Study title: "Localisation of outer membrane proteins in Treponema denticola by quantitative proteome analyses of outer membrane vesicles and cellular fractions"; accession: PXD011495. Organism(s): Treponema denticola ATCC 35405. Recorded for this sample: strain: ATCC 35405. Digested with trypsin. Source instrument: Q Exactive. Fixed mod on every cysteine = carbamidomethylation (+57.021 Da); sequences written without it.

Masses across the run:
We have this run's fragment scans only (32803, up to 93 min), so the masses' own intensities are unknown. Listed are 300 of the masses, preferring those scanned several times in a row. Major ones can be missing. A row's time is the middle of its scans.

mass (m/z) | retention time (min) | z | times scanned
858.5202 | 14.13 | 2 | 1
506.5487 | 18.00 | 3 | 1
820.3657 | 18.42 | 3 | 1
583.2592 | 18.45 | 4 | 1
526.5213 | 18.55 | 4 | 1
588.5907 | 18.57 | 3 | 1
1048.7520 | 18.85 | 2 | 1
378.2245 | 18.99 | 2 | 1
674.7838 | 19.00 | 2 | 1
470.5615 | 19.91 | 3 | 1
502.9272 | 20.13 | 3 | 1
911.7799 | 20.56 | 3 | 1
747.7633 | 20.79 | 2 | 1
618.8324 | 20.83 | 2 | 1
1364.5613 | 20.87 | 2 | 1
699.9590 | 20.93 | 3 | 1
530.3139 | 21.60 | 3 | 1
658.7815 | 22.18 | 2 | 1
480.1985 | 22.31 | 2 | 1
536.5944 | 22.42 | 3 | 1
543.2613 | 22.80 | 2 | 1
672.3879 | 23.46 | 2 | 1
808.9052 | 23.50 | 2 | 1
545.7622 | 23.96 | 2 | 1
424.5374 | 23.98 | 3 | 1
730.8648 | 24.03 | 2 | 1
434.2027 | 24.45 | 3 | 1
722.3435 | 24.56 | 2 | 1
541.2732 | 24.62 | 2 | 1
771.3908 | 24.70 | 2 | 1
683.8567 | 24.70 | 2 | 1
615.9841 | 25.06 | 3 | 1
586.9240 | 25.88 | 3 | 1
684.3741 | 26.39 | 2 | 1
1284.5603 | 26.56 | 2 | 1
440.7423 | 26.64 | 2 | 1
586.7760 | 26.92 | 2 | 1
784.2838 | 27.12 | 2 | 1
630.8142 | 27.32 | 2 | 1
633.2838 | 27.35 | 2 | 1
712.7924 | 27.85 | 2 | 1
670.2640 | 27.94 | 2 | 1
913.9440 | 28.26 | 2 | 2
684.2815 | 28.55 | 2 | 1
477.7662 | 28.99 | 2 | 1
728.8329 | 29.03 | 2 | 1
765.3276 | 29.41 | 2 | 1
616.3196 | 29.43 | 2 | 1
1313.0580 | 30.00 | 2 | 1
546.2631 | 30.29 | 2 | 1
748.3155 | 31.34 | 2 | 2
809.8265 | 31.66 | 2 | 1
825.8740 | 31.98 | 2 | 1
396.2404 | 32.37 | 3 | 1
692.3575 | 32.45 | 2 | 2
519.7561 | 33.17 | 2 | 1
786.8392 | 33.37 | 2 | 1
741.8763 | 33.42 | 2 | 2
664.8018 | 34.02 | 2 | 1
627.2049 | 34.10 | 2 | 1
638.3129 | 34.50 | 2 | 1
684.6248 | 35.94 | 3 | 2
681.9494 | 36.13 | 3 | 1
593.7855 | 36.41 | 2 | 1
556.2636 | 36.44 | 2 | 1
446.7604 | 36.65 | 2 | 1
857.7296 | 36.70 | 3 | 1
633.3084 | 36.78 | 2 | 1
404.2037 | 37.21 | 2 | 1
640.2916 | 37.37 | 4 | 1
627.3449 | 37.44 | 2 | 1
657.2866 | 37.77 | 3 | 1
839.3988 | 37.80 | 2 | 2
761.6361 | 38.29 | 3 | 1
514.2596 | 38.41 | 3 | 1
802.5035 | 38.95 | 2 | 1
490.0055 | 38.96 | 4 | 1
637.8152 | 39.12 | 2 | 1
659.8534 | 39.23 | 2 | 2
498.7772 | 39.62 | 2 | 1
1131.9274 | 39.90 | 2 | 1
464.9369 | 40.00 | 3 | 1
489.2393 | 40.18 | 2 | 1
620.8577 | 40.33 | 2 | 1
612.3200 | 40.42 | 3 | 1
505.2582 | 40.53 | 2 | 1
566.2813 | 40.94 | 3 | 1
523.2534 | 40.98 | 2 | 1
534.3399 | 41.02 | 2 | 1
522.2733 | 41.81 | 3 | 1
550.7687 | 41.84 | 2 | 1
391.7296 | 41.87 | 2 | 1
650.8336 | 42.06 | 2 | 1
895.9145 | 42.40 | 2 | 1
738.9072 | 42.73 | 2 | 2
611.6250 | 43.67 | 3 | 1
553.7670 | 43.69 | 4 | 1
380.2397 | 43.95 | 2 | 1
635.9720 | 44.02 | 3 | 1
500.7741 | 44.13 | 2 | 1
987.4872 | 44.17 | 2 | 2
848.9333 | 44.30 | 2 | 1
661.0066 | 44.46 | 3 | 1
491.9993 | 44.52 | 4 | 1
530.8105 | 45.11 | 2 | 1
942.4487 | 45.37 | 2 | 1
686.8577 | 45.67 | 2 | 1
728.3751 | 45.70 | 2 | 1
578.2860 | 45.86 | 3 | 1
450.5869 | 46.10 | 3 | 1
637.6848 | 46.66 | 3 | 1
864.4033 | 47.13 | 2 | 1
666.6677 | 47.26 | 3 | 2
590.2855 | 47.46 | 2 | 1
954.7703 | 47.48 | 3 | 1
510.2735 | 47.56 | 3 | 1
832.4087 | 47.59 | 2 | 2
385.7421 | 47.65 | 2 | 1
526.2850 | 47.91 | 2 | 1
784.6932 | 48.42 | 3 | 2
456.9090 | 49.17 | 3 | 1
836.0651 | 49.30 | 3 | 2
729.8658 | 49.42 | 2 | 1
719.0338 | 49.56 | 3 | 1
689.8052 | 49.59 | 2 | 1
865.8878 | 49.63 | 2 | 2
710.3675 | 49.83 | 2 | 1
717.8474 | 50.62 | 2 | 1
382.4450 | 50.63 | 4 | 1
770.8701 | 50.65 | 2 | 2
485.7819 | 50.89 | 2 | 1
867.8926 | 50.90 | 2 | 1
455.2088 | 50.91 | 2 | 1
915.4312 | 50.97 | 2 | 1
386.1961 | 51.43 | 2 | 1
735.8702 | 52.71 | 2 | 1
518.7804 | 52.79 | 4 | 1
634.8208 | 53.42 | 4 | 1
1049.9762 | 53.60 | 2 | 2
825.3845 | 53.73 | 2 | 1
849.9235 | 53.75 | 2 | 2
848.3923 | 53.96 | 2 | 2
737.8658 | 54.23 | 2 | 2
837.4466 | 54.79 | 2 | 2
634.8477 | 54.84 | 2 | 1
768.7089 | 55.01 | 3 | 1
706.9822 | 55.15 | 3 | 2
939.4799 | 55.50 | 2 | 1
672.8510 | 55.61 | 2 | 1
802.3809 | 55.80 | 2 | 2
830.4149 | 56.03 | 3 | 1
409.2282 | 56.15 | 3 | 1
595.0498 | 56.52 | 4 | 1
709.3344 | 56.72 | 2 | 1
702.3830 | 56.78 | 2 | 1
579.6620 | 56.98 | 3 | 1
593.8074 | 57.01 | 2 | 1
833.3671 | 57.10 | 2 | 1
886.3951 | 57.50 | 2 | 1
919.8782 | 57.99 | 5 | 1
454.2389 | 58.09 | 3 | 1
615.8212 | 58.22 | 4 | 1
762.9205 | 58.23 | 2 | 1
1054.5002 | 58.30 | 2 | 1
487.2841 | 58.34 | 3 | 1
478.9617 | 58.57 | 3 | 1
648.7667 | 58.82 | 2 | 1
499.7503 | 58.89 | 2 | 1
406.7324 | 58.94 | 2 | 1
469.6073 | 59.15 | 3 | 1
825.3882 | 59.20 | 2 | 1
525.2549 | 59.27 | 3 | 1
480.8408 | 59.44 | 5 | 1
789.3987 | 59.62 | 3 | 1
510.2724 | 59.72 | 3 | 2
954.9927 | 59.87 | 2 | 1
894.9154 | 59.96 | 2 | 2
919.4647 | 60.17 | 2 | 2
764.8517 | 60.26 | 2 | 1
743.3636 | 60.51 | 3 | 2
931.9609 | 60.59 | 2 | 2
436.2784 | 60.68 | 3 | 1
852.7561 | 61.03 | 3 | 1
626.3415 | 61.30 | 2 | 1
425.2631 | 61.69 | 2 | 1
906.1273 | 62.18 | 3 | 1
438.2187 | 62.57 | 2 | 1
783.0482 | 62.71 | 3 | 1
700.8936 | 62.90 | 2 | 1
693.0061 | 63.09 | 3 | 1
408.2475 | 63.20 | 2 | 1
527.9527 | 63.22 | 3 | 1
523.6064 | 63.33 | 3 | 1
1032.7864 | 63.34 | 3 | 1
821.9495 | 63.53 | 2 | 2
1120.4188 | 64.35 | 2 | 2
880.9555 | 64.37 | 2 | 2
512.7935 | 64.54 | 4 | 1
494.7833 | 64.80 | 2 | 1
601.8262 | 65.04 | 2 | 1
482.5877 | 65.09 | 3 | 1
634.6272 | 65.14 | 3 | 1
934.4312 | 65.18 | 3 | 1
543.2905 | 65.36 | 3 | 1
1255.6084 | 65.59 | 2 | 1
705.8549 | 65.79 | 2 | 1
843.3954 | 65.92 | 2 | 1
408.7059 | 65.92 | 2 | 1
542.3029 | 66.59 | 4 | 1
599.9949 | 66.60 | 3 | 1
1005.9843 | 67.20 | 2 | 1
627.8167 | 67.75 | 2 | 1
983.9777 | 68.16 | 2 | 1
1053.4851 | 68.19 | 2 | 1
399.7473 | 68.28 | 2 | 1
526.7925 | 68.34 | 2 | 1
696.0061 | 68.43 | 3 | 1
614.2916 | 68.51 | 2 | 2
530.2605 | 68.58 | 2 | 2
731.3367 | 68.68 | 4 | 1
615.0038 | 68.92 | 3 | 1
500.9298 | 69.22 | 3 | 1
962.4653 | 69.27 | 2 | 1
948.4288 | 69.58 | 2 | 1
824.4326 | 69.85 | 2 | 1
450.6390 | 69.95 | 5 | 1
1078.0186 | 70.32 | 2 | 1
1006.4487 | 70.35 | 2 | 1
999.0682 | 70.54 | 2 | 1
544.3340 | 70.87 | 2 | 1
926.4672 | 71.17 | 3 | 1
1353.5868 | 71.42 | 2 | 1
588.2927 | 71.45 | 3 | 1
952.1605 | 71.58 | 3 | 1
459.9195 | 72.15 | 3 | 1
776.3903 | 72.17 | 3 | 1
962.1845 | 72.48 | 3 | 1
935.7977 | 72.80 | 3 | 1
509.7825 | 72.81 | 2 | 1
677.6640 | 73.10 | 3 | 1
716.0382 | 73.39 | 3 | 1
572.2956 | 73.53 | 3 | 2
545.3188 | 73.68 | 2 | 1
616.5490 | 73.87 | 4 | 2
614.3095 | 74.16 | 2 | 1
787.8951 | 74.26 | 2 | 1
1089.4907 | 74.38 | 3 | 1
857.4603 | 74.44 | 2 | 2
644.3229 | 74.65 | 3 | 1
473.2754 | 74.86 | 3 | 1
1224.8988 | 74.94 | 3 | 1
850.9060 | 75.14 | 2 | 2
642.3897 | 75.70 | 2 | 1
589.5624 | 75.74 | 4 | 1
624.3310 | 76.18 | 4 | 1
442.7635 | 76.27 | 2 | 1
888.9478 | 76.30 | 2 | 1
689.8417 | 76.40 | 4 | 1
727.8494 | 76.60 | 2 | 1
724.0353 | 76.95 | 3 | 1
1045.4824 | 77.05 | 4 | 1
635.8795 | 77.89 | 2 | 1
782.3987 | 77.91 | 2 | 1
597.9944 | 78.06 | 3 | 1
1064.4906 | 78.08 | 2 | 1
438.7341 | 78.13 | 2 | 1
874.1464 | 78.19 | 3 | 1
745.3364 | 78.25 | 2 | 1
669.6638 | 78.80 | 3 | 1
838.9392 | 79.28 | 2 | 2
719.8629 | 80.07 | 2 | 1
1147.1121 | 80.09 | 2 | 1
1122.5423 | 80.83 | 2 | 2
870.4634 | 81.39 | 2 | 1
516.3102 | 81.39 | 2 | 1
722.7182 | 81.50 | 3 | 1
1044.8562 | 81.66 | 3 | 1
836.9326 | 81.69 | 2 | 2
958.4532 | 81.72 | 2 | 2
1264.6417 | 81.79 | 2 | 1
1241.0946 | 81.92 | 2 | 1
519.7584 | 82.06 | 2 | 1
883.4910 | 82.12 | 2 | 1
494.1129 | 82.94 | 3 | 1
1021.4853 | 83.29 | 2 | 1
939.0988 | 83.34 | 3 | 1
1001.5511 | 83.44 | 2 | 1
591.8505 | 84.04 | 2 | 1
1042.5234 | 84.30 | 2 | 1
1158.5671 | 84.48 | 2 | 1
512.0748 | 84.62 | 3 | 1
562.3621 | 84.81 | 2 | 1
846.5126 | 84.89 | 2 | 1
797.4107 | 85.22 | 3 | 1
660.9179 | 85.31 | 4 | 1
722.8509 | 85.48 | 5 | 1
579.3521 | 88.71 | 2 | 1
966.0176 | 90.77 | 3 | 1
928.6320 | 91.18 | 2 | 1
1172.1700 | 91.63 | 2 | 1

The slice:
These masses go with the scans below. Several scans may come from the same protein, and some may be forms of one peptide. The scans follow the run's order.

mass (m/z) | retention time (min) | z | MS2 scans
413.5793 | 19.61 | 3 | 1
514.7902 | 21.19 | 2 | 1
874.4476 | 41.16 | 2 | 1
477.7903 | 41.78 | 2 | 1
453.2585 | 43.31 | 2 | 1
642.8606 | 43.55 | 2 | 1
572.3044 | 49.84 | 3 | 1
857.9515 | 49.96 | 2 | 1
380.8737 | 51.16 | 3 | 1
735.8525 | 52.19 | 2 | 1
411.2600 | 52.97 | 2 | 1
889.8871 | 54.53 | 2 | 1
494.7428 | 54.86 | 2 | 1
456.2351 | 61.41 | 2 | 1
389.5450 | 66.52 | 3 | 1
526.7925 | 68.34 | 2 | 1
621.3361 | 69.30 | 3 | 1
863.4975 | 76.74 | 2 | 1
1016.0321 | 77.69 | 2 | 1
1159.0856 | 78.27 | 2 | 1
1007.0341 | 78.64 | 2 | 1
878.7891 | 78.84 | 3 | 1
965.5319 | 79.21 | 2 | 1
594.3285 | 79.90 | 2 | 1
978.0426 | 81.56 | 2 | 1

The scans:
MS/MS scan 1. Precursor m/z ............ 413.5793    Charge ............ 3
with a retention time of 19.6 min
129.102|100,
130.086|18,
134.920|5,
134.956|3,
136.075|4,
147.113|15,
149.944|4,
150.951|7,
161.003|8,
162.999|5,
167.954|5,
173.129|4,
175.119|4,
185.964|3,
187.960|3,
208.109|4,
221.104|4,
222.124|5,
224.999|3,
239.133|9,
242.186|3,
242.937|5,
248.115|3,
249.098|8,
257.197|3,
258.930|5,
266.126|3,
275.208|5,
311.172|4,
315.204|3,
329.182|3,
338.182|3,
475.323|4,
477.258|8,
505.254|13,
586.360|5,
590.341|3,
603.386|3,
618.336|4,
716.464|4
Fragment assignments: [(147.113, "y1 +K"), (275.208, "y2 +K"), (475.323, "y4 +SL"), (603.386, "y5 +Q"), (716.464, "y6 +I"), (129.102, "y1-H2O"), (130.086, "y1-NH3"), (257.197, "y2-H2O"), (586.360, "y5-NH3"), (505.254, "b4-H2O"), (618.336, "b5-H2O"), (311.172, "internal IQS-H2O"), (329.182, "internal IQS")]
Likeliest peptide: EKQHIQSLKK - confident, 99%
Source protein: EF-hand domain-containing protein (TDE_2178, Q73KN9)

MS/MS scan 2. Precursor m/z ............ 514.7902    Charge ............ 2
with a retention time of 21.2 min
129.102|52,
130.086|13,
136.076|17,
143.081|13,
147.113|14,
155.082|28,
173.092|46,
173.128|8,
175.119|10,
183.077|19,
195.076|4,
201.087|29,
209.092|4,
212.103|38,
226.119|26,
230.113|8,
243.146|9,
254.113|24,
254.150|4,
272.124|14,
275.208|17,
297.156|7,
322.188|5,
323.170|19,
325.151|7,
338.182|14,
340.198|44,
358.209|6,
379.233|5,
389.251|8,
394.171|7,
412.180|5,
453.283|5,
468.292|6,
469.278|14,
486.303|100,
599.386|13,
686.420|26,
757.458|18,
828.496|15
Fragment assignments: [(147.113, "y1 +K"), (275.208, "y2 +K"), (389.251, "y3 +N"), (486.303, "y4 +P"), (599.386, "y5 +L"), (686.420, "y6 +S"), (757.458, "y7 +A"), (379.233, "y7^2+"), (828.496, "y8 +A"), (201.087, "b2 +EA"), (272.124, "b3 +A"), (129.102, "y1-H2O"), (130.086, "y1-NH3"), (468.292, "y4-H2O"), (469.278, "y4-NH3"), (183.077, "b2-H2O"), (254.113, "b3-H2O"), (325.151, "b4-H2O"), (412.180, "b5-H2O"), (173.092, "a2"), (143.081, "internal AA"), (212.103, "internal PN"), (230.113, "internal AAS"), (243.146, "internal NK"), (340.198, "internal PNK"), (453.283, "internal LPNK")]
Likeliest peptide: EAAASLPNKK - confident, 99%
Source protein: EF-hand domain-containing protein (TDE_2178, Q73KN9)

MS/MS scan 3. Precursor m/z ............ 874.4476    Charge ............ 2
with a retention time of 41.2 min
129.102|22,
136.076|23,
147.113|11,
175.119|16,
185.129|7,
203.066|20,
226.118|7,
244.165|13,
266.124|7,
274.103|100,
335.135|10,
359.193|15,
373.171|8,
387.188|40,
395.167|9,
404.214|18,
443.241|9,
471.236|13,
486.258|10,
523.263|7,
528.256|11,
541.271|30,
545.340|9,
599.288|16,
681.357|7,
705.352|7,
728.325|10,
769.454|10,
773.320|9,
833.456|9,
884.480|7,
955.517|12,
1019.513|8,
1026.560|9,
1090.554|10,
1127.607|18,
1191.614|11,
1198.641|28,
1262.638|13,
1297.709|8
Fragment assignments: [(147.113, "y1 +K"), (244.165, "y2 +P"), (705.352, "y6"), (833.456, "y7 +K"), (1019.513, "y9 +AD"), (1090.554, "y10 +A"), (1191.614, "y11 +T"), (1262.638, "y12 +A"), (681.357, "y13^2+ +V"), (203.066, "b2 +SD"), (274.103, "b3 +A"), (387.188, "b4 +L"), (486.258, "b5 +V"), (129.102, "y1-H2O"), (769.454, "y7-CH4SO"), (884.480, "y8-CH4SO"), (955.517, "y9-CH4SO"), (1026.560, "y10-CH4SO"), (1127.607, "y11-CH4SO"), (1198.641, "y12-CH4SO"), (1297.709, "y13-CH4SO"), (359.193, "a4"), (185.129, "internal AL")]
Likeliest peptide: SDALVATAADKTVNM[Oxidation]PK - confident, 99%
Source protein: EF-hand domain-containing protein (TDE_2178, Q73KN9)

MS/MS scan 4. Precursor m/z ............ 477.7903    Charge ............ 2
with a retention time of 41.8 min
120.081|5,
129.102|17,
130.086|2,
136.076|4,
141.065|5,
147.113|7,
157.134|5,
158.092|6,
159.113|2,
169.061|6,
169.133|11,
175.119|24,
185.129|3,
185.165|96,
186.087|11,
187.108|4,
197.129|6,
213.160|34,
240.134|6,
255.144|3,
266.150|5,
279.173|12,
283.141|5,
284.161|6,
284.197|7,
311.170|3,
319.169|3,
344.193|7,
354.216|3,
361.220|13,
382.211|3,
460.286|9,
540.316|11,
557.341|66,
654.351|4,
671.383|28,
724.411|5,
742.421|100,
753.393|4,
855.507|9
Fragment assignments: [(175.119, "y1 +R"), (361.220, "y3 +SV"), (460.286, "y4 +V"), (557.341, "y5 +P"), (279.173, "y5^2+"), (671.383, "y6 +N"), (742.421, "y7 +A"), (855.507, "y8 +I"), (213.160, "b2 +VI"), (284.197, "b3 +A"), (158.092, "y1-NH3"), (344.193, "y3-NH3"), (540.316, "y5-NH3"), (654.351, "y6-NH3"), (724.411, "y7-H2O"), (185.165, "a2"), (157.134, "internal IA-CO"), (159.113, "internal VS-CO"), (169.133, "internal PV-CO"), (185.129, "internal IA"), (186.087, "internal AN"), (187.108, "internal VS"), (197.129, "internal PV"), (266.150, "internal PVS-H2O"), (283.141, "internal ANP"), (284.161, "internal PVS"), (311.170, "internal NPV"), (382.211, "internal ANPV")]
Likeliest peptide: VIANPVSVR - confident, 99%
Source protein: EF-hand domain-containing protein (TDE_2178, Q73KN9)

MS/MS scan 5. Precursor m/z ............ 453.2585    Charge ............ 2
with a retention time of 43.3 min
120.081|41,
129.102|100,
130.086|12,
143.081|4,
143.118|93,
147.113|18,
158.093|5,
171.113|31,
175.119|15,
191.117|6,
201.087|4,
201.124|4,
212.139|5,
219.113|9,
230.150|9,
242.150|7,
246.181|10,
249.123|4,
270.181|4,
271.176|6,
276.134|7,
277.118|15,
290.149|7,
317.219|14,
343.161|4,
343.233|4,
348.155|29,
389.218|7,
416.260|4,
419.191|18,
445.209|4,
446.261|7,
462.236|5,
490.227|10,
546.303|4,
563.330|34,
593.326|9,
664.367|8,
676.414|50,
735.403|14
Fragment assignments: [(147.113, "y1 +K"), (246.181, "y2 +V"), (317.219, "y3 +A"), (446.261, "y4 +E"), (593.326, "y5 +F"), (664.367, "y6 +A"), (735.403, "y7 +A"), (171.113, "b2 +AV"), (242.150, "b3 +A"), (129.102, "y1-H2O"), (130.086, "y1-NH3"), (143.118, "a2"), (143.081, "internal AA"), (191.117, "internal AF-CO"), (201.087, "internal EA"), (219.113, "internal AF"), (249.123, "internal FE-CO"), (277.118, "internal FE"), (290.149, "internal AAF"), (348.155, "internal AFE"), (389.218, "internal VAAF"), (419.191, "internal AAFE"), (120.081, "immonium F")]
Likeliest peptide: AVAAFEAVK - confident, 99%
Source protein: EF-hand domain-containing protein (TDE_2178, Q73KN9)

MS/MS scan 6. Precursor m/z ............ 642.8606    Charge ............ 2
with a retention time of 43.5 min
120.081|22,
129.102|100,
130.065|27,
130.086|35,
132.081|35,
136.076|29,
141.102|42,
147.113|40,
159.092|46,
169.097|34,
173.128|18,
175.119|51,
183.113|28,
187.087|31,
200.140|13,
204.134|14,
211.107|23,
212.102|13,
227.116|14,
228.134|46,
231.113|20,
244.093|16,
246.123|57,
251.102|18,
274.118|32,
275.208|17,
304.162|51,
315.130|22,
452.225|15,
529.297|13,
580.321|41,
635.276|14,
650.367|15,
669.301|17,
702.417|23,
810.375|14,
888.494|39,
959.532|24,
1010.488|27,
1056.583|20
Fragment assignments: [(147.113, "y1 +K"), (275.208, "y2 +K"), (702.417, "y6"), (888.494, "y7 +W"), (959.532, "y8 +A"), (1056.583, "y9 +P"), (228.134, "b2 +IN"), (129.102, "y1-H2O"), (130.086, "y1-NH3"), (211.107, "b2-NH3"), (200.140, "a2"), (315.130, "internal ANE"), (669.301, "internal PAWANE"), (159.092, "immonium W")]
Likeliest peptide: INPAWANEIKK via the M+1 peak - confident, 99%
Source protein: EF-hand domain-containing protein (TDE_2178, Q73KN9)

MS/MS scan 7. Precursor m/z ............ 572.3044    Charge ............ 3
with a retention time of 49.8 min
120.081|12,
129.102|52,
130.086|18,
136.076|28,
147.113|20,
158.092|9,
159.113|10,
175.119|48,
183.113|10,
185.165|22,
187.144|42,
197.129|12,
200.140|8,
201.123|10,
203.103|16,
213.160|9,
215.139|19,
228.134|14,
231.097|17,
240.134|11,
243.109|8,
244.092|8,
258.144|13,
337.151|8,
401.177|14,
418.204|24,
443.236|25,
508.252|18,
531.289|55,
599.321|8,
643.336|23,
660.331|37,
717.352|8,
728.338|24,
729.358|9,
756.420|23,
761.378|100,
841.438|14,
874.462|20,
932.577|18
Fragment assignments: [(175.119, "y1 +R"), (418.204, "y3 +NE"), (531.289, "y4 +I"), (660.331, "y5 +E"), (761.378, "y6 +T"), (874.462, "y7 +I"), (228.134, "b2 +LN"), (599.321, "b5 +QKD"), (841.438, "b7 +EI"), (158.092, "y1-NH3"), (401.177, "y3-NH3"), (200.140, "a2"), (187.144, "internal IT-CO"), (197.129, "internal IT-H2O"), (203.103, "internal TE-CO"), (215.139, "internal IT"), (231.097, "internal TE"), (243.109, "internal NQ"), (244.092, "internal NE")]
Likeliest peptide: LNQKDEIITEINER - confident, 99%
Source protein: EF-hand domain-containing protein (TDE_2178, Q73KN9)

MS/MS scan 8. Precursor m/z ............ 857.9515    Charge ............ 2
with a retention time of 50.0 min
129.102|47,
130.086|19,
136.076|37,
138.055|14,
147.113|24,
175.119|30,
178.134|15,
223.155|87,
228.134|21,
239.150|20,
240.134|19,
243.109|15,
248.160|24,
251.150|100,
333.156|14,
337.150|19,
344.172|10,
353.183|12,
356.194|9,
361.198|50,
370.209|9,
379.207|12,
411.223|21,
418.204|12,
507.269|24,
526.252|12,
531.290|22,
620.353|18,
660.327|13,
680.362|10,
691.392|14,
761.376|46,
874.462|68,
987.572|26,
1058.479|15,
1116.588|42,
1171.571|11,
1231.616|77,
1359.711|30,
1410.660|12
Same neutral mass as scan 7, in a different charge state and at about the same time. Recurring here: that scan's b2, y1, y3, y4, y5, y6 and y7.
Fragment assignments: [(175.119, "y1 +R"), (418.204, "y3 +NE"), (531.290, "y4 +I"), (660.327, "y5 +E"), (761.376, "y6 +T"), (874.462, "y7 +I"), (1116.588, "y9 +EI"), (1231.616, "y10 +D"), (1359.711, "y11 +K"), (680.362, "y11^2+"), (228.134, "b2 +LN"), (356.194, "b3 +Q")]
Likeliest peptide: LNQKDEIITEINER - confident, 99%
Source protein: EF-hand domain-containing protein (TDE_2178, Q73KN9)

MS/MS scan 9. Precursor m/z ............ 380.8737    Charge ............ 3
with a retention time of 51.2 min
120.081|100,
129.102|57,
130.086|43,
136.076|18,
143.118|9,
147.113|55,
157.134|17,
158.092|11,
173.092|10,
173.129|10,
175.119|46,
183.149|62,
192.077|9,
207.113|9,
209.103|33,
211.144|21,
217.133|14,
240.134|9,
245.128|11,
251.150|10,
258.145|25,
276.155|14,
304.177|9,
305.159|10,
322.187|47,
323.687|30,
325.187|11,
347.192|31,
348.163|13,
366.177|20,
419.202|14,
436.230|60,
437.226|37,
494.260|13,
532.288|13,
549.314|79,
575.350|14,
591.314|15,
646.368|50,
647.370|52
Fragment assignments: [(147.113, "y1 +K"), (276.155, "y2 +E"), (347.192, "y3 +A"), (494.260, "y4 +F"), (591.314, "y5 +P"), (322.187, "b3 +LAH"), (129.102, "y1-H2O"), (130.086, "y1-NH3"), (258.145, "y2-H2O"), (304.177, "b3-H2O"), (532.288, "b5-H2O"), (157.134, "a2"), (366.177, "internal HLD"), (120.081, "immonium F")]
Likeliest peptide: LAHLDPFAEK - confident, 99%
Source protein: EF-hand domain-containing protein (TDE_2178, Q73KN9)

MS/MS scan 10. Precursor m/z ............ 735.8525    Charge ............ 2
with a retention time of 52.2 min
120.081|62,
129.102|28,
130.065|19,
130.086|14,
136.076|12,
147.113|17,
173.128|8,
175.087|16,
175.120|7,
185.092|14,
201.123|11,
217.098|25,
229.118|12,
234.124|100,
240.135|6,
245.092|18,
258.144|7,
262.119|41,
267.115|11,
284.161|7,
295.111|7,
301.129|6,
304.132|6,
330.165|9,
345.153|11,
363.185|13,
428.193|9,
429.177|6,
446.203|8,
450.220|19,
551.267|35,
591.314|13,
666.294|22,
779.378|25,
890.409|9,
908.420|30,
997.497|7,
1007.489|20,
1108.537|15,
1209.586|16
Fragment assignments: [(147.113, "y1 +K"), (363.185, "y3 +SE"), (450.220, "y4 +S"), (551.267, "y5 +T"), (666.294, "y6 +D"), (779.378, "y7 +L"), (908.420, "y8 +E"), (1007.489, "y9 +V"), (1209.586, "y11 +TT"), (262.119, "b2 +NF"), (129.102, "y1-H2O"), (130.086, "y1-NH3"), (258.144, "y2-H2O"), (890.409, "y8-H2O"), (245.092, "b2-NH3"), (345.153, "b3-H2O"), (446.203, "b4-H2O"), (234.124, "a2"), (173.128, "internal TV-CO"), (201.123, "internal TV"), (229.118, "internal VE"), (330.165, "internal TVE"), (120.081, "immonium F")]
Likeliest peptide: NFTTVELDTSSEK - confident, 99%
Source protein: EF-hand domain-containing protein (TDE_2178, Q73KN9)

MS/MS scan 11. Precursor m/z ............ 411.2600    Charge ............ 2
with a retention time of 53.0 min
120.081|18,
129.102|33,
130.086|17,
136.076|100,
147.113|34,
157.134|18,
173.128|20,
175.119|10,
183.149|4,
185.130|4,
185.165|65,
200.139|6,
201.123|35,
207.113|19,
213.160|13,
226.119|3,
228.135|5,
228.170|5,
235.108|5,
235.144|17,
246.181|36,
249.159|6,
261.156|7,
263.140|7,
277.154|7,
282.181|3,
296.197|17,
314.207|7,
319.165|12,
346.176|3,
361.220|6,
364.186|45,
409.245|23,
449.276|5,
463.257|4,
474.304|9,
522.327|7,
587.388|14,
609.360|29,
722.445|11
Fragment assignments: [(147.113, "y1 +K"), (246.181, "y2 +V"), (409.245, "y3 +Y"), (522.327, "y4 +L"), (609.360, "y5 +S"), (722.445, "y6 +L"), (213.160, "b2 +VL"), (129.102, "y1-H2O"), (130.086, "y1-NH3"), (228.170, "y2-H2O"), (282.181, "b3-H2O"), (185.165, "a2"), (173.128, "internal LS-CO"), (201.123, "internal LS"), (235.144, "internal YV-CO"), (249.159, "internal LY-CO"), (263.140, "internal YV"), (277.154, "internal LY"), (296.197, "internal LSL-H2O"), (314.207, "internal LSL"), (346.176, "internal SLY-H2O"), (364.186, "internal SLY"), (463.257, "internal SLYV"), (136.076, "immonium Y")]
Likeliest peptide: VLSLYVK - confident, 99%
Source protein: EF-hand domain-containing protein (TDE_2178, Q73KN9)

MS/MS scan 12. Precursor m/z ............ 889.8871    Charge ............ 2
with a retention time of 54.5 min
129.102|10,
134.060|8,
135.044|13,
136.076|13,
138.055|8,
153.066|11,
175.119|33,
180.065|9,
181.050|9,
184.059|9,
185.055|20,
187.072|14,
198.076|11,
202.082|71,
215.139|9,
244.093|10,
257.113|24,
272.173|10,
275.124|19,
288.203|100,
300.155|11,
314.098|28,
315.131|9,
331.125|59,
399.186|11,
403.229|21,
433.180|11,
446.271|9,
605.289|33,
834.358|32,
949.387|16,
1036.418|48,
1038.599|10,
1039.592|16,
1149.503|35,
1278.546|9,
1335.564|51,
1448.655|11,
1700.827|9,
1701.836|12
Fragment assignments: [(175.119, "y1 +R"), (288.203, "y2 +L"), (403.229, "y3 +D"), (605.289, "y5 +SD"), (834.358, "y7 +ND"), (949.387, "y8 +D"), (1036.418, "y9 +S"), (1149.503, "y10 +L"), (1278.546, "y11 +E"), (1335.564, "y12 +G"), (1448.655, "y13 +L"), (202.082, "b2 +SN"), (331.125, "b3 +E"), (185.055, "b2-NH3"), (314.098, "b3-NH3"), (187.072, "internal GE"), (244.093, "internal NE"), (300.155, "internal ELG")]
Likeliest peptide: SNELGELSDNDSDDLR - confident, 99%
Source protein: EF-hand domain-containing protein (TDE_2178, Q73KN9)

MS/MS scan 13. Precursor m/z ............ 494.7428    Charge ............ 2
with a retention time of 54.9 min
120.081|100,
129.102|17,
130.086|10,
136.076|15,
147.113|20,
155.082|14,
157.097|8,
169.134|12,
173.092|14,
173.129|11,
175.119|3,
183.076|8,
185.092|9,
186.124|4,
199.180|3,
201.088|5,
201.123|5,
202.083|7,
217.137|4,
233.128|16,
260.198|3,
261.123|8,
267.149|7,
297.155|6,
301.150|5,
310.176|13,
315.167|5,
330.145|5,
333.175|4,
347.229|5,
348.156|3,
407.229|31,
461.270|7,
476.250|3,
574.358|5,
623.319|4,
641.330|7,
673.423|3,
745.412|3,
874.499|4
Fragment assignments: [(147.113, "y1 +K"), (310.176, "y2 +Y"), (407.229, "y3 +P"), (641.330, "y5 +FS"), (201.088, "b2 +EA"), (348.156, "b3 +F"), (129.102, "y1-H2O"), (130.086, "y1-NH3"), (476.250, "y4-H2O"), (623.319, "y5-H2O"), (183.076, "b2-H2O"), (330.145, "b3-H2O"), (173.092, "a2"), (157.097, "internal SP-CO"), (185.092, "internal SP"), (233.128, "internal PY-CO"), (261.123, "internal PY"), (120.081, "immonium F"), (136.076, "immonium Y")]
Likeliest peptide: EAFFSPYK - confident, 99%
Source protein: EF-hand domain-containing protein (TDE_2178, Q73KN9)

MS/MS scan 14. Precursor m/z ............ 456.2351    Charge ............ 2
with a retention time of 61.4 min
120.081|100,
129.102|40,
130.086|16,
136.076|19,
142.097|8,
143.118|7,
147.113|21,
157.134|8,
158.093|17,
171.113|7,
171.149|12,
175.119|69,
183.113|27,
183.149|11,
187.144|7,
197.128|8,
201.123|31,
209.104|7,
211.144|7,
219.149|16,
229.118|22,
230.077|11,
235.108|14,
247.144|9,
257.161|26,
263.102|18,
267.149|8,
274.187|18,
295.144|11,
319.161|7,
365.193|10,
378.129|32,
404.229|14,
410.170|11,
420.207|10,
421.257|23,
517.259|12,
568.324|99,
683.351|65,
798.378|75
Fragment assignments: [(175.119, "y1 +R"), (274.187, "y2 +V"), (421.257, "y3 +F"), (568.324, "y4 +F"), (683.351, "y5 +D"), (798.378, "y6 +D"), (229.118, "b2 +ID"), (158.093, "y1-NH3"), (257.161, "y2-NH3"), (404.229, "y3-NH3"), (201.123, "a2"), (219.149, "internal FV-CO"), (235.108, "internal DF-CO"), (247.144, "internal FV"), (263.102, "internal DF"), (267.149, "internal FF-CO"), (295.144, "internal FF"), (378.129, "internal DDF"), (410.170, "internal DFF"), (120.081, "immonium F")]
Likeliest peptide: IDDFFVR - confident, 99%
Source protein: EF-hand domain-containing protein (TDE_2178, Q73KN9)

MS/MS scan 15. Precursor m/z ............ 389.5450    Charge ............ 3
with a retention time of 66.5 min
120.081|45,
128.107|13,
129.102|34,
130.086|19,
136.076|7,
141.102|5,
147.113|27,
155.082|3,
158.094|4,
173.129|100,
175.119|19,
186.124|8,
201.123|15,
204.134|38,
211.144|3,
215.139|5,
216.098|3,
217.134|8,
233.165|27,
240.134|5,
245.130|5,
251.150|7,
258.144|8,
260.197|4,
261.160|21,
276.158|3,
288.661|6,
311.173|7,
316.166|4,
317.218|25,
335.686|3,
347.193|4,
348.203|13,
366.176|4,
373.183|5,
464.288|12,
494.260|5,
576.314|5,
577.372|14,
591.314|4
Compared with scan 9, the neutral mass is about 26.01 Da heavier. The peaks in common include scan 9's y1, y2, y3, y4 and y5. Shifted by that mass: scan 9's b3 to 348.203.
Fragment assignments: [(147.113, "y1 +K"), (276.158, "y2 +E"), (347.193, "y3 +A"), (494.260, "y4 +F"), (591.314, "y5 +P"), (211.144, "b2 +[Delta:H(2)C(2)]-LA"), (348.203, "b3 +H"), (576.314, "b5 +LD"), (288.661, "b5^2+"), (129.102, "y1-H2O"), (130.086, "y1-NH3"), (258.144, "y2-H2O"), (316.166, "internal PFA"), (366.176, "internal HLD"), (120.081, "immonium F")]
Likeliest peptide: [Delta:H(2)C(2)]-LAHLDPFAEK - probable, 85%
Source protein: EF-hand domain-containing protein (TDE_2178, Q73KN9)

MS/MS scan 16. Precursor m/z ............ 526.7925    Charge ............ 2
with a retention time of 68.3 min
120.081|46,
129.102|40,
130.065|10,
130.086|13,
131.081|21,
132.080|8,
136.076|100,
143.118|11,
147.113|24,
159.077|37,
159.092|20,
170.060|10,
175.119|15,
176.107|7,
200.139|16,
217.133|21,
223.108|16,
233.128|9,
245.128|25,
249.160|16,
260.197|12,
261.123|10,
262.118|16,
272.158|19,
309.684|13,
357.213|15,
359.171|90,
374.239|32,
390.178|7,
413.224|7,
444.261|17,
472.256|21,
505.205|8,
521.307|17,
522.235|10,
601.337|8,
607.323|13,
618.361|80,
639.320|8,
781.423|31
Fragment assignments: [(147.113, "y1 +K"), (260.197, "y2 +L"), (374.239, "y3 +N"), (521.307, "y4 +F"), (618.361, "y5 +P"), (309.684, "y5^2+"), (781.423, "y6 +Y"), (159.077, "b2 +TG"), (272.158, "b3 +I"), (129.102, "y1-H2O"), (130.086, "y1-NH3"), (357.213, "y3-NH3"), (601.337, "y5-NH3"), (131.081, "a2"), (217.133, "internal PF-CO"), (233.128, "internal YP-CO"), (245.128, "internal PF"), (261.123, "internal YP"), (262.118, "internal FN"), (359.171, "internal PFN"), (472.256, "internal PFNL"), (522.235, "internal YPFN"), (120.081, "immonium F"), (136.076, "immonium Y")]
Likeliest peptide: TGIYPFNLK - confident, 99%
Source protein: EF-hand domain-containing protein (TDE_2178, Q73KN9)

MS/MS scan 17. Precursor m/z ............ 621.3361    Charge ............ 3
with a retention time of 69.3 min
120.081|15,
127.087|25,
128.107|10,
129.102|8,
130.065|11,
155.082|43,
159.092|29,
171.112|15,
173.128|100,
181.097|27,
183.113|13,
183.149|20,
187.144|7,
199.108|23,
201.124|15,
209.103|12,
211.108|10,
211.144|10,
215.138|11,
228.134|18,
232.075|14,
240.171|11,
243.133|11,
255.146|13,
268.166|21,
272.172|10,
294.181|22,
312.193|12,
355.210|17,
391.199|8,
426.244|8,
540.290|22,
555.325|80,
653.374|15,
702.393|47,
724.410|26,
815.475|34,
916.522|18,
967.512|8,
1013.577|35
Fragment assignments: [(355.210, "y3 +HAK"), (426.244, "y4 +A"), (540.290, "y5 +N"), (653.374, "y6 +I"), (724.410, "y7 +A"), (967.512, "y9 +GW"), (201.124, "b2 +SI"), (129.102, "y1-H2O"), (183.113, "b2-H2O"), (173.128, "a2"), (268.166, "internal IGP"), (159.092, "immonium W")]
Likeliest peptide: SIGPILEANGWAINAHAK - probable, 90%
Source protein: EF-hand domain-containing protein (TDE_2178, Q73KN9)
Another precursor seems to contribute: INPTLFPSVPR (2+), giving b2 228.134, y2 272.172, y5 555.325, y6 702.393, y7 815.475, y8 916.522, y9 1013.577

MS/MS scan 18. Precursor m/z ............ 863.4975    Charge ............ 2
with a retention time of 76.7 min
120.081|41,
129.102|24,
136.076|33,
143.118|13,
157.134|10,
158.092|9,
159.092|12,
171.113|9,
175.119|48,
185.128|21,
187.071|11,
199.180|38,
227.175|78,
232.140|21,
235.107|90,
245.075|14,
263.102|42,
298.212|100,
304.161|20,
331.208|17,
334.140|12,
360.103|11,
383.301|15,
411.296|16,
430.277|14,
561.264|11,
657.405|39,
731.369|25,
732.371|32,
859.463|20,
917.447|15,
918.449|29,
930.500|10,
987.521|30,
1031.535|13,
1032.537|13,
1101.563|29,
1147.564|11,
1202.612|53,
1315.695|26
Fragment assignments: [(175.119, "y1 +R"), (232.140, "y2 +G"), (331.208, "y3 +V"), (430.277, "y4 +V"), (657.405, "y6 +NI"), (859.463, "y8 +SD"), (930.500, "y9 +A"), (987.521, "y10 +G"), (1101.563, "y11 +N"), (1202.612, "y12 +T"), (1315.695, "y13 +L"), (227.175, "b2 +LL"), (298.212, "b3 +A"), (411.296, "b4 +L"), (158.092, "y1-NH3"), (199.180, "a2"), (383.301, "a4"), (157.134, "internal LA-CO"), (185.128, "internal LA")]
Likeliest peptide: LLALLTNGASDNIVVGR - confident, 99%
Source protein: EF-hand domain-containing protein (TDE_2178, Q73KN9)

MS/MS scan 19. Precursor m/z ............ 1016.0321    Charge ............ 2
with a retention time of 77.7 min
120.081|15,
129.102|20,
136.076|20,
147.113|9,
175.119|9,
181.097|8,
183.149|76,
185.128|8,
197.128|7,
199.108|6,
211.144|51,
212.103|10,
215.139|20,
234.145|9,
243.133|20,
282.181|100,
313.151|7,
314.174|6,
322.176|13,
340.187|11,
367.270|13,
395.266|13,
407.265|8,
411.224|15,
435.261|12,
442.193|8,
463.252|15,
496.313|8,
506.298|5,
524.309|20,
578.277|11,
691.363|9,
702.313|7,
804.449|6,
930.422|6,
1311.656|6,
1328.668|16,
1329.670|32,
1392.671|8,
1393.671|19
Fragment assignments: [(147.113, "y1 +K"), (234.145, "y2 +S"), (463.252, "y4 +TQ"), (578.277, "y5 +D"), (691.363, "y6 +L"), (804.449, "y7 +L"), (1392.671, "y12"), (243.133, "b2 +EL"), (340.187, "b3 +P"), (524.309, "b5 +IA"), (129.102, "y1-H2O"), (1328.668, "y12-CH4SO"), (322.176, "b3-H2O"), (435.261, "b4-H2O"), (506.298, "b5-H2O"), (215.139, "a2"), (496.313, "a5"), (282.181, "internal PIA"), (313.151, "internal PNT"), (395.266, "internal LPIA"), (442.193, "internal PNTE"), (702.313, "internal PNTEM[Oxidation]L"), (1329.670, "y12-CH4SO iso1"), (1393.671, "y12 iso1")]
Likeliest peptide: ELPIALPNTEM[Oxidation]LLDTQSK via the M+2 peak - confident, 98%
Source protein: EF-hand domain-containing protein (TDE_2178, Q73KN9)

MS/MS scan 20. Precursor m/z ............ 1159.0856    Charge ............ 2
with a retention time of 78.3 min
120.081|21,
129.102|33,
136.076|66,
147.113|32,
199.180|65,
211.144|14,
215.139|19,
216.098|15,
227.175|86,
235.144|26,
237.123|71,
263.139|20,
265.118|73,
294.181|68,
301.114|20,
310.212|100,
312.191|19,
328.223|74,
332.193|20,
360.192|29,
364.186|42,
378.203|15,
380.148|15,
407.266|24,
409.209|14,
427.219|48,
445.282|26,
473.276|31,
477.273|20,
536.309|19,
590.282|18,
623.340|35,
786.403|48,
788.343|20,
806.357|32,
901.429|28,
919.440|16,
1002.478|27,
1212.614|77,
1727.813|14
Fragment assignments: [(147.113, "y1 +K"), (294.181, "y2 +F"), (407.266, "y3 +I"), (536.309, "y4 +E"), (623.340, "y5 +S"), (786.403, "y6 +Y"), (901.429, "y7 +D"), (1002.478, "y8 +T"), (1212.614, "y10 +PL"), (1727.813, "y15"), (227.175, "b2 +LL"), (328.223, "b3 +T"), (129.102, "y1-H2O"), (310.212, "b3-H2O"), (473.276, "b4-H2O"), (199.180, "a2"), (211.144, "internal PL"), (215.139, "internal LT"), (216.098, "internal NT"), (235.144, "internal YV-CO"), (237.123, "internal TY-CO"), (263.139, "internal YV"), (265.118, "internal TY"), (301.114, "internal NGE"), (312.191, "internal TPL"), (360.192, "internal LTY-H2O"), (364.186, "internal TYV"), (378.203, "internal LTY"), (427.219, "internal PLTD"), (477.273, "internal LTYV"), (590.282, "internal PLTDY"), (120.081, "immonium F"), (136.076, "immonium Y")]
Likeliest peptide: LLTYVNGENTPLTDYSEIFK - confident, 99%
Source protein: EF-hand domain-containing protein (TDE_2178, Q73KN9)

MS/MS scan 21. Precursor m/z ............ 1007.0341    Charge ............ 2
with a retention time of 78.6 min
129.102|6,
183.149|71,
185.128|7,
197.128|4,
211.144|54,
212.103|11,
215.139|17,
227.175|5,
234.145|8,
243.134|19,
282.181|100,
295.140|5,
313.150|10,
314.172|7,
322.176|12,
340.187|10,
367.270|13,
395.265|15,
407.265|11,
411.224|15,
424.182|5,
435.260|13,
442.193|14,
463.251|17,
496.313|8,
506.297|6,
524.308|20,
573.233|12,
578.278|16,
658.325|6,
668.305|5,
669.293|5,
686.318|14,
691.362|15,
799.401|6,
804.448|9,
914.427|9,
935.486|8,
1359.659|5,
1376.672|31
Fragment assignments: [(234.145, "y2 +SK"), (463.251, "y4 +TQ"), (578.278, "y5 +D"), (691.362, "y6 +L"), (804.448, "y7 +L"), (935.486, "y8 +M"), (1376.672, "y12"), (243.134, "b2 +EL"), (340.187, "b3 +P"), (524.308, "b5 +IA"), (129.102, "y1-H2O"), (322.176, "b3-H2O"), (435.260, "b4-H2O"), (506.297, "b5-H2O"), (215.139, "a2"), (496.313, "a5"), (282.181, "internal PIA"), (295.140, "internal PNT-H2O"), (313.150, "internal PNT"), (395.265, "internal LPIA"), (442.193, "internal PNTE"), (573.233, "internal PNTEM"), (686.318, "internal PNTEML")]
Likeliest peptide: ELPIALPNTEMLLDTQSK - confident, 99%
Source protein: EF-hand domain-containing protein (TDE_2178, Q73KN9)

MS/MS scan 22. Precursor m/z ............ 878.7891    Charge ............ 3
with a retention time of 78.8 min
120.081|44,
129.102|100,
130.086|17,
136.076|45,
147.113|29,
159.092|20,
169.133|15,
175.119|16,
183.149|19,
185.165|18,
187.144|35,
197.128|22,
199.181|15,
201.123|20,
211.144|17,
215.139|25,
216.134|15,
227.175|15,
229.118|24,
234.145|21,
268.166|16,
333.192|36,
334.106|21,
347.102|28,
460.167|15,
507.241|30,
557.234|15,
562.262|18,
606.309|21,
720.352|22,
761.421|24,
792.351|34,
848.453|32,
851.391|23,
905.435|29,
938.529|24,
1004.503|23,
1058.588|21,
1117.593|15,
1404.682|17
Fragment assignments: [(147.113, "y1 +K"), (333.192, "y2 +W"), (562.262, "y4 +ND"), (792.351, "y6 +TE"), (905.435, "y7 +L"), (1004.503, "y8 +V"), (1117.593, "y9 +L"), (761.421, "b7"), (848.453, "b8 +S"), (1058.588, "b10 +PL"), (1404.682, "b13 +CGE"), (129.102, "y1-H2O"), (130.086, "y1-NH3"), (347.102, "internal CGE"), (460.167, "internal TEND"), (136.076, "immonium Y"), (159.092, "immonium W")]
Likeliest peptide: KLYADAVSPLCGEILVLTENDWK - confident, 99%
Source protein: EF-hand domain-containing protein (TDE_2178, Q73KN9)

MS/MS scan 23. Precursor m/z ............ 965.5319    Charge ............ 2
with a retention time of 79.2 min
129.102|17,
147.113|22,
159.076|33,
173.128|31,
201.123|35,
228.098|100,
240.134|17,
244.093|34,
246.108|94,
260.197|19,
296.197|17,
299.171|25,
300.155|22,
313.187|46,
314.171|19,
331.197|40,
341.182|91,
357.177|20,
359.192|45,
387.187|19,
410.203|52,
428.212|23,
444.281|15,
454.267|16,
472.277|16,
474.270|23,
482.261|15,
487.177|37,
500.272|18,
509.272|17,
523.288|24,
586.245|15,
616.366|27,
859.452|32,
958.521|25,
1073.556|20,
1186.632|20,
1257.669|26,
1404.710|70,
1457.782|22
Fragment assignments: [(147.113, "y1 +K"), (260.197, "y2 +I"), (616.366, "y5 +NEI"), (859.452, "y7 +NE"), (958.521, "y8 +V"), (1186.632, "y10 +DI"), (1257.669, "y11 +A"), (1457.782, "y13 +SL"), (159.076, "b2 +TG"), (246.108, "b3 +S"), (359.192, "b4 +I"), (472.277, "b5 +I"), (129.102, "y1-H2O"), (228.098, "b3-H2O"), (341.182, "b4-H2O"), (454.267, "b5-H2O"), (331.197, "a4"), (444.281, "a5"), (173.128, "internal SI-CO"), (201.123, "internal SI"), (244.093, "internal NE"), (300.155, "internal LAD"), (357.177, "internal NEI"), (387.187, "internal SLAD"), (487.177, "internal NENE")]
Likeliest peptide: TGSIISLADIVNENEIIK via the M+1 peak - confident, 99%
Source protein: EF-hand domain-containing protein (TDE_2178, Q73KN9)

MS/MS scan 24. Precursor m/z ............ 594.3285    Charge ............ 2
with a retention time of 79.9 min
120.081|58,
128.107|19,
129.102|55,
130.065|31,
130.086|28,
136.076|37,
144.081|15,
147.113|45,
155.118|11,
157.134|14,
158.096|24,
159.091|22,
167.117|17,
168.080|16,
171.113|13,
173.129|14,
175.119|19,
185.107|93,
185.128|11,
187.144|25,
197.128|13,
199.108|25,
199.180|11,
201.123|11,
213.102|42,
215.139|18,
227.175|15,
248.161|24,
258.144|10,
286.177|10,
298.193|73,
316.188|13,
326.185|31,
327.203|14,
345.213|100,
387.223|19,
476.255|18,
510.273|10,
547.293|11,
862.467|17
Fragment assignments: [(147.113, "y1 +K"), (248.161, "y2 +T"), (345.213, "y3 +P"), (476.255, "y4 +M"), (547.293, "y5 +A"), (862.467, "y8 +TTL"), (326.185, "b2 +[Delta:H(2)C(2)]-LW"), (129.102, "y1-H2O"), (130.086, "y1-NH3"), (327.203, "y3-H2O"), (510.273, "b4-H2O"), (298.193, "a2"), (286.177, "internal TLA"), (316.188, "internal TTL"), (387.223, "internal TTLA"), (159.091, "immonium W")]
Likeliest peptide: [Delta:H(2)C(2)]-LWTTLAMPTK - probable, 90%
Source protein: EF-hand domain-containing protein (TDE_2178, Q73KN9)

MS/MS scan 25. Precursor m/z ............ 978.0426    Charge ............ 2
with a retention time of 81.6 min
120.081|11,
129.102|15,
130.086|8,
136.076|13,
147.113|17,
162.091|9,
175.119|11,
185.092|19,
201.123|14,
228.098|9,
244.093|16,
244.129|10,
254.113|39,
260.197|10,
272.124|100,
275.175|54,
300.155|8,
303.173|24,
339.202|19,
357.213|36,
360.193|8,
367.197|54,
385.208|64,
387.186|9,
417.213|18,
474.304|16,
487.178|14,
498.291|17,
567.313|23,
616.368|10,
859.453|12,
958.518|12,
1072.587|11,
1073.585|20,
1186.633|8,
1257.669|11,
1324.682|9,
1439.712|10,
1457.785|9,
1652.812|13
Fragment assignments: [(147.113, "y1 +K"), (260.197, "y2 +I"), (616.368, "y5 +NEI"), (859.453, "y7 +NE"), (958.518, "y8 +V"), (1186.633, "y10 +DI"), (1257.669, "y11 +A"), (1457.785, "y13 +SL"), (185.092, "b2 +[Delta:H(2)C(2)]-TG"), (272.124, "b3 +S"), (385.208, "b4 +I"), (498.291, "b5 +I"), (129.102, "y1-H2O"), (130.086, "y1-NH3"), (254.113, "b3-H2O"), (367.197, "b4-H2O"), (567.313, "b6-H2O"), (244.129, "a3"), (357.213, "a4"), (201.123, "internal SI"), (244.093, "internal NE"), (300.155, "internal LAD"), (387.186, "internal SLAD"), (487.178, "internal NENE")]
Likeliest peptide: [Delta:H(2)C(2)]-TGSIISLADIVNENEIIK - probable, 90%
Source protein: EF-hand domain-containing protein (TDE_2178, Q73KN9)

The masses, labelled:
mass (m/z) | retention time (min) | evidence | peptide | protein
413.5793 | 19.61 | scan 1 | EKQHIQSLKK | EF-hand domain-containing protein (Q73KN9)
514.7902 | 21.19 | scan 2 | EAAASLPNKK | EF-hand domain-containing protein (Q73KN9)
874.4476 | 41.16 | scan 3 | SDALVATAADKTVNM[Oxidation]PK | EF-hand domain-containing protein (Q73KN9)
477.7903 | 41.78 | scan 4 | VIANPVSVR | EF-hand domain-containing protein (Q73KN9)
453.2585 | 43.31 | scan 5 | AVAAFEAVK | EF-hand domain-containing protein (Q73KN9)
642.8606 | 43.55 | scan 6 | INPAWANEIKK via the M+1 peak | EF-hand domain-containing protein (Q73KN9)
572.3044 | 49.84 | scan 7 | LNQKDEIITEINER | EF-hand domain-containing protein (Q73KN9)
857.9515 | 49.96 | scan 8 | LNQKDEIITEINER | EF-hand domain-containing protein (Q73KN9)
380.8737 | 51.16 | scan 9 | LAHLDPFAEK | EF-hand domain-containing protein (Q73KN9)
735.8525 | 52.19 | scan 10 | NFTTVELDTSSEK | EF-hand domain-containing protein (Q73KN9)
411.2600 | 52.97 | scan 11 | VLSLYVK | EF-hand domain-containing protein (Q73KN9)
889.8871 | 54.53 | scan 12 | SNELGELSDNDSDDLR | EF-hand domain-containing protein (Q73KN9)
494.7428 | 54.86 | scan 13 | EAFFSPYK | EF-hand domain-containing protein (Q73KN9)
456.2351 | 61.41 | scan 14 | IDDFFVR | EF-hand domain-containing protein (Q73KN9)
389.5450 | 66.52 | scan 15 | [Delta:H(2)C(2)]-LAHLDPFAEK | EF-hand domain-containing protein (Q73KN9)
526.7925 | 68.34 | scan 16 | TGIYPFNLK | EF-hand domain-containing protein (Q73KN9)
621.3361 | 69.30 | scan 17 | SIGPILEANGWAINAHAK | EF-hand domain-containing protein (Q73KN9)
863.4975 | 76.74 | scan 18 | LLALLTNGASDNIVVGR | EF-hand domain-containing protein (Q73KN9)
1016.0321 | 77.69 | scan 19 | ELPIALPNTEM[Oxidation]LLDTQSK via the M+2 peak | EF-hand domain-containing protein (Q73KN9)
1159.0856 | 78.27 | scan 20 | LLTYVNGENTPLTDYSEIFK | EF-hand domain-containing protein (Q73KN9)
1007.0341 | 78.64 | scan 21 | ELPIALPNTEMLLDTQSK | EF-hand domain-containing protein (Q73KN9)
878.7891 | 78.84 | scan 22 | KLYADAVSPLCGEILVLTENDWK | EF-hand domain-containing protein (Q73KN9)
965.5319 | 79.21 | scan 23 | TGSIISLADIVNENEIIK via the M+1 peak | EF-hand domain-containing protein (Q73KN9)
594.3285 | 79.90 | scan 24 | [Delta:H(2)C(2)]-LWTTLAMPTK | EF-hand domain-containing protein (Q73KN9)
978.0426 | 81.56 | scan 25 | [Delta:H(2)C(2)]-TGSIISLADIVNENEIIK | EF-hand domain-containing protein (Q73KN9)

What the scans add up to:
- Scans 1, 2, 3, 4, 5, 6, 7, 8, 9, 10, 11, 12, 13, 14, 15, 16, 17, 18, 19, 20, 21, 22, 23, 24 and 25: 21 peptides of EF-hand domain-containing protein (TDE_2178, Q73KN9). These scans cover residues 35-44, 117-150, 154-160, 203-211, 214-220, 223-255, 258-308, 341-354, 360-369, 447-463, 482-498, 519-545, 606-623, 644-653 and 683-691 of its 691 residues.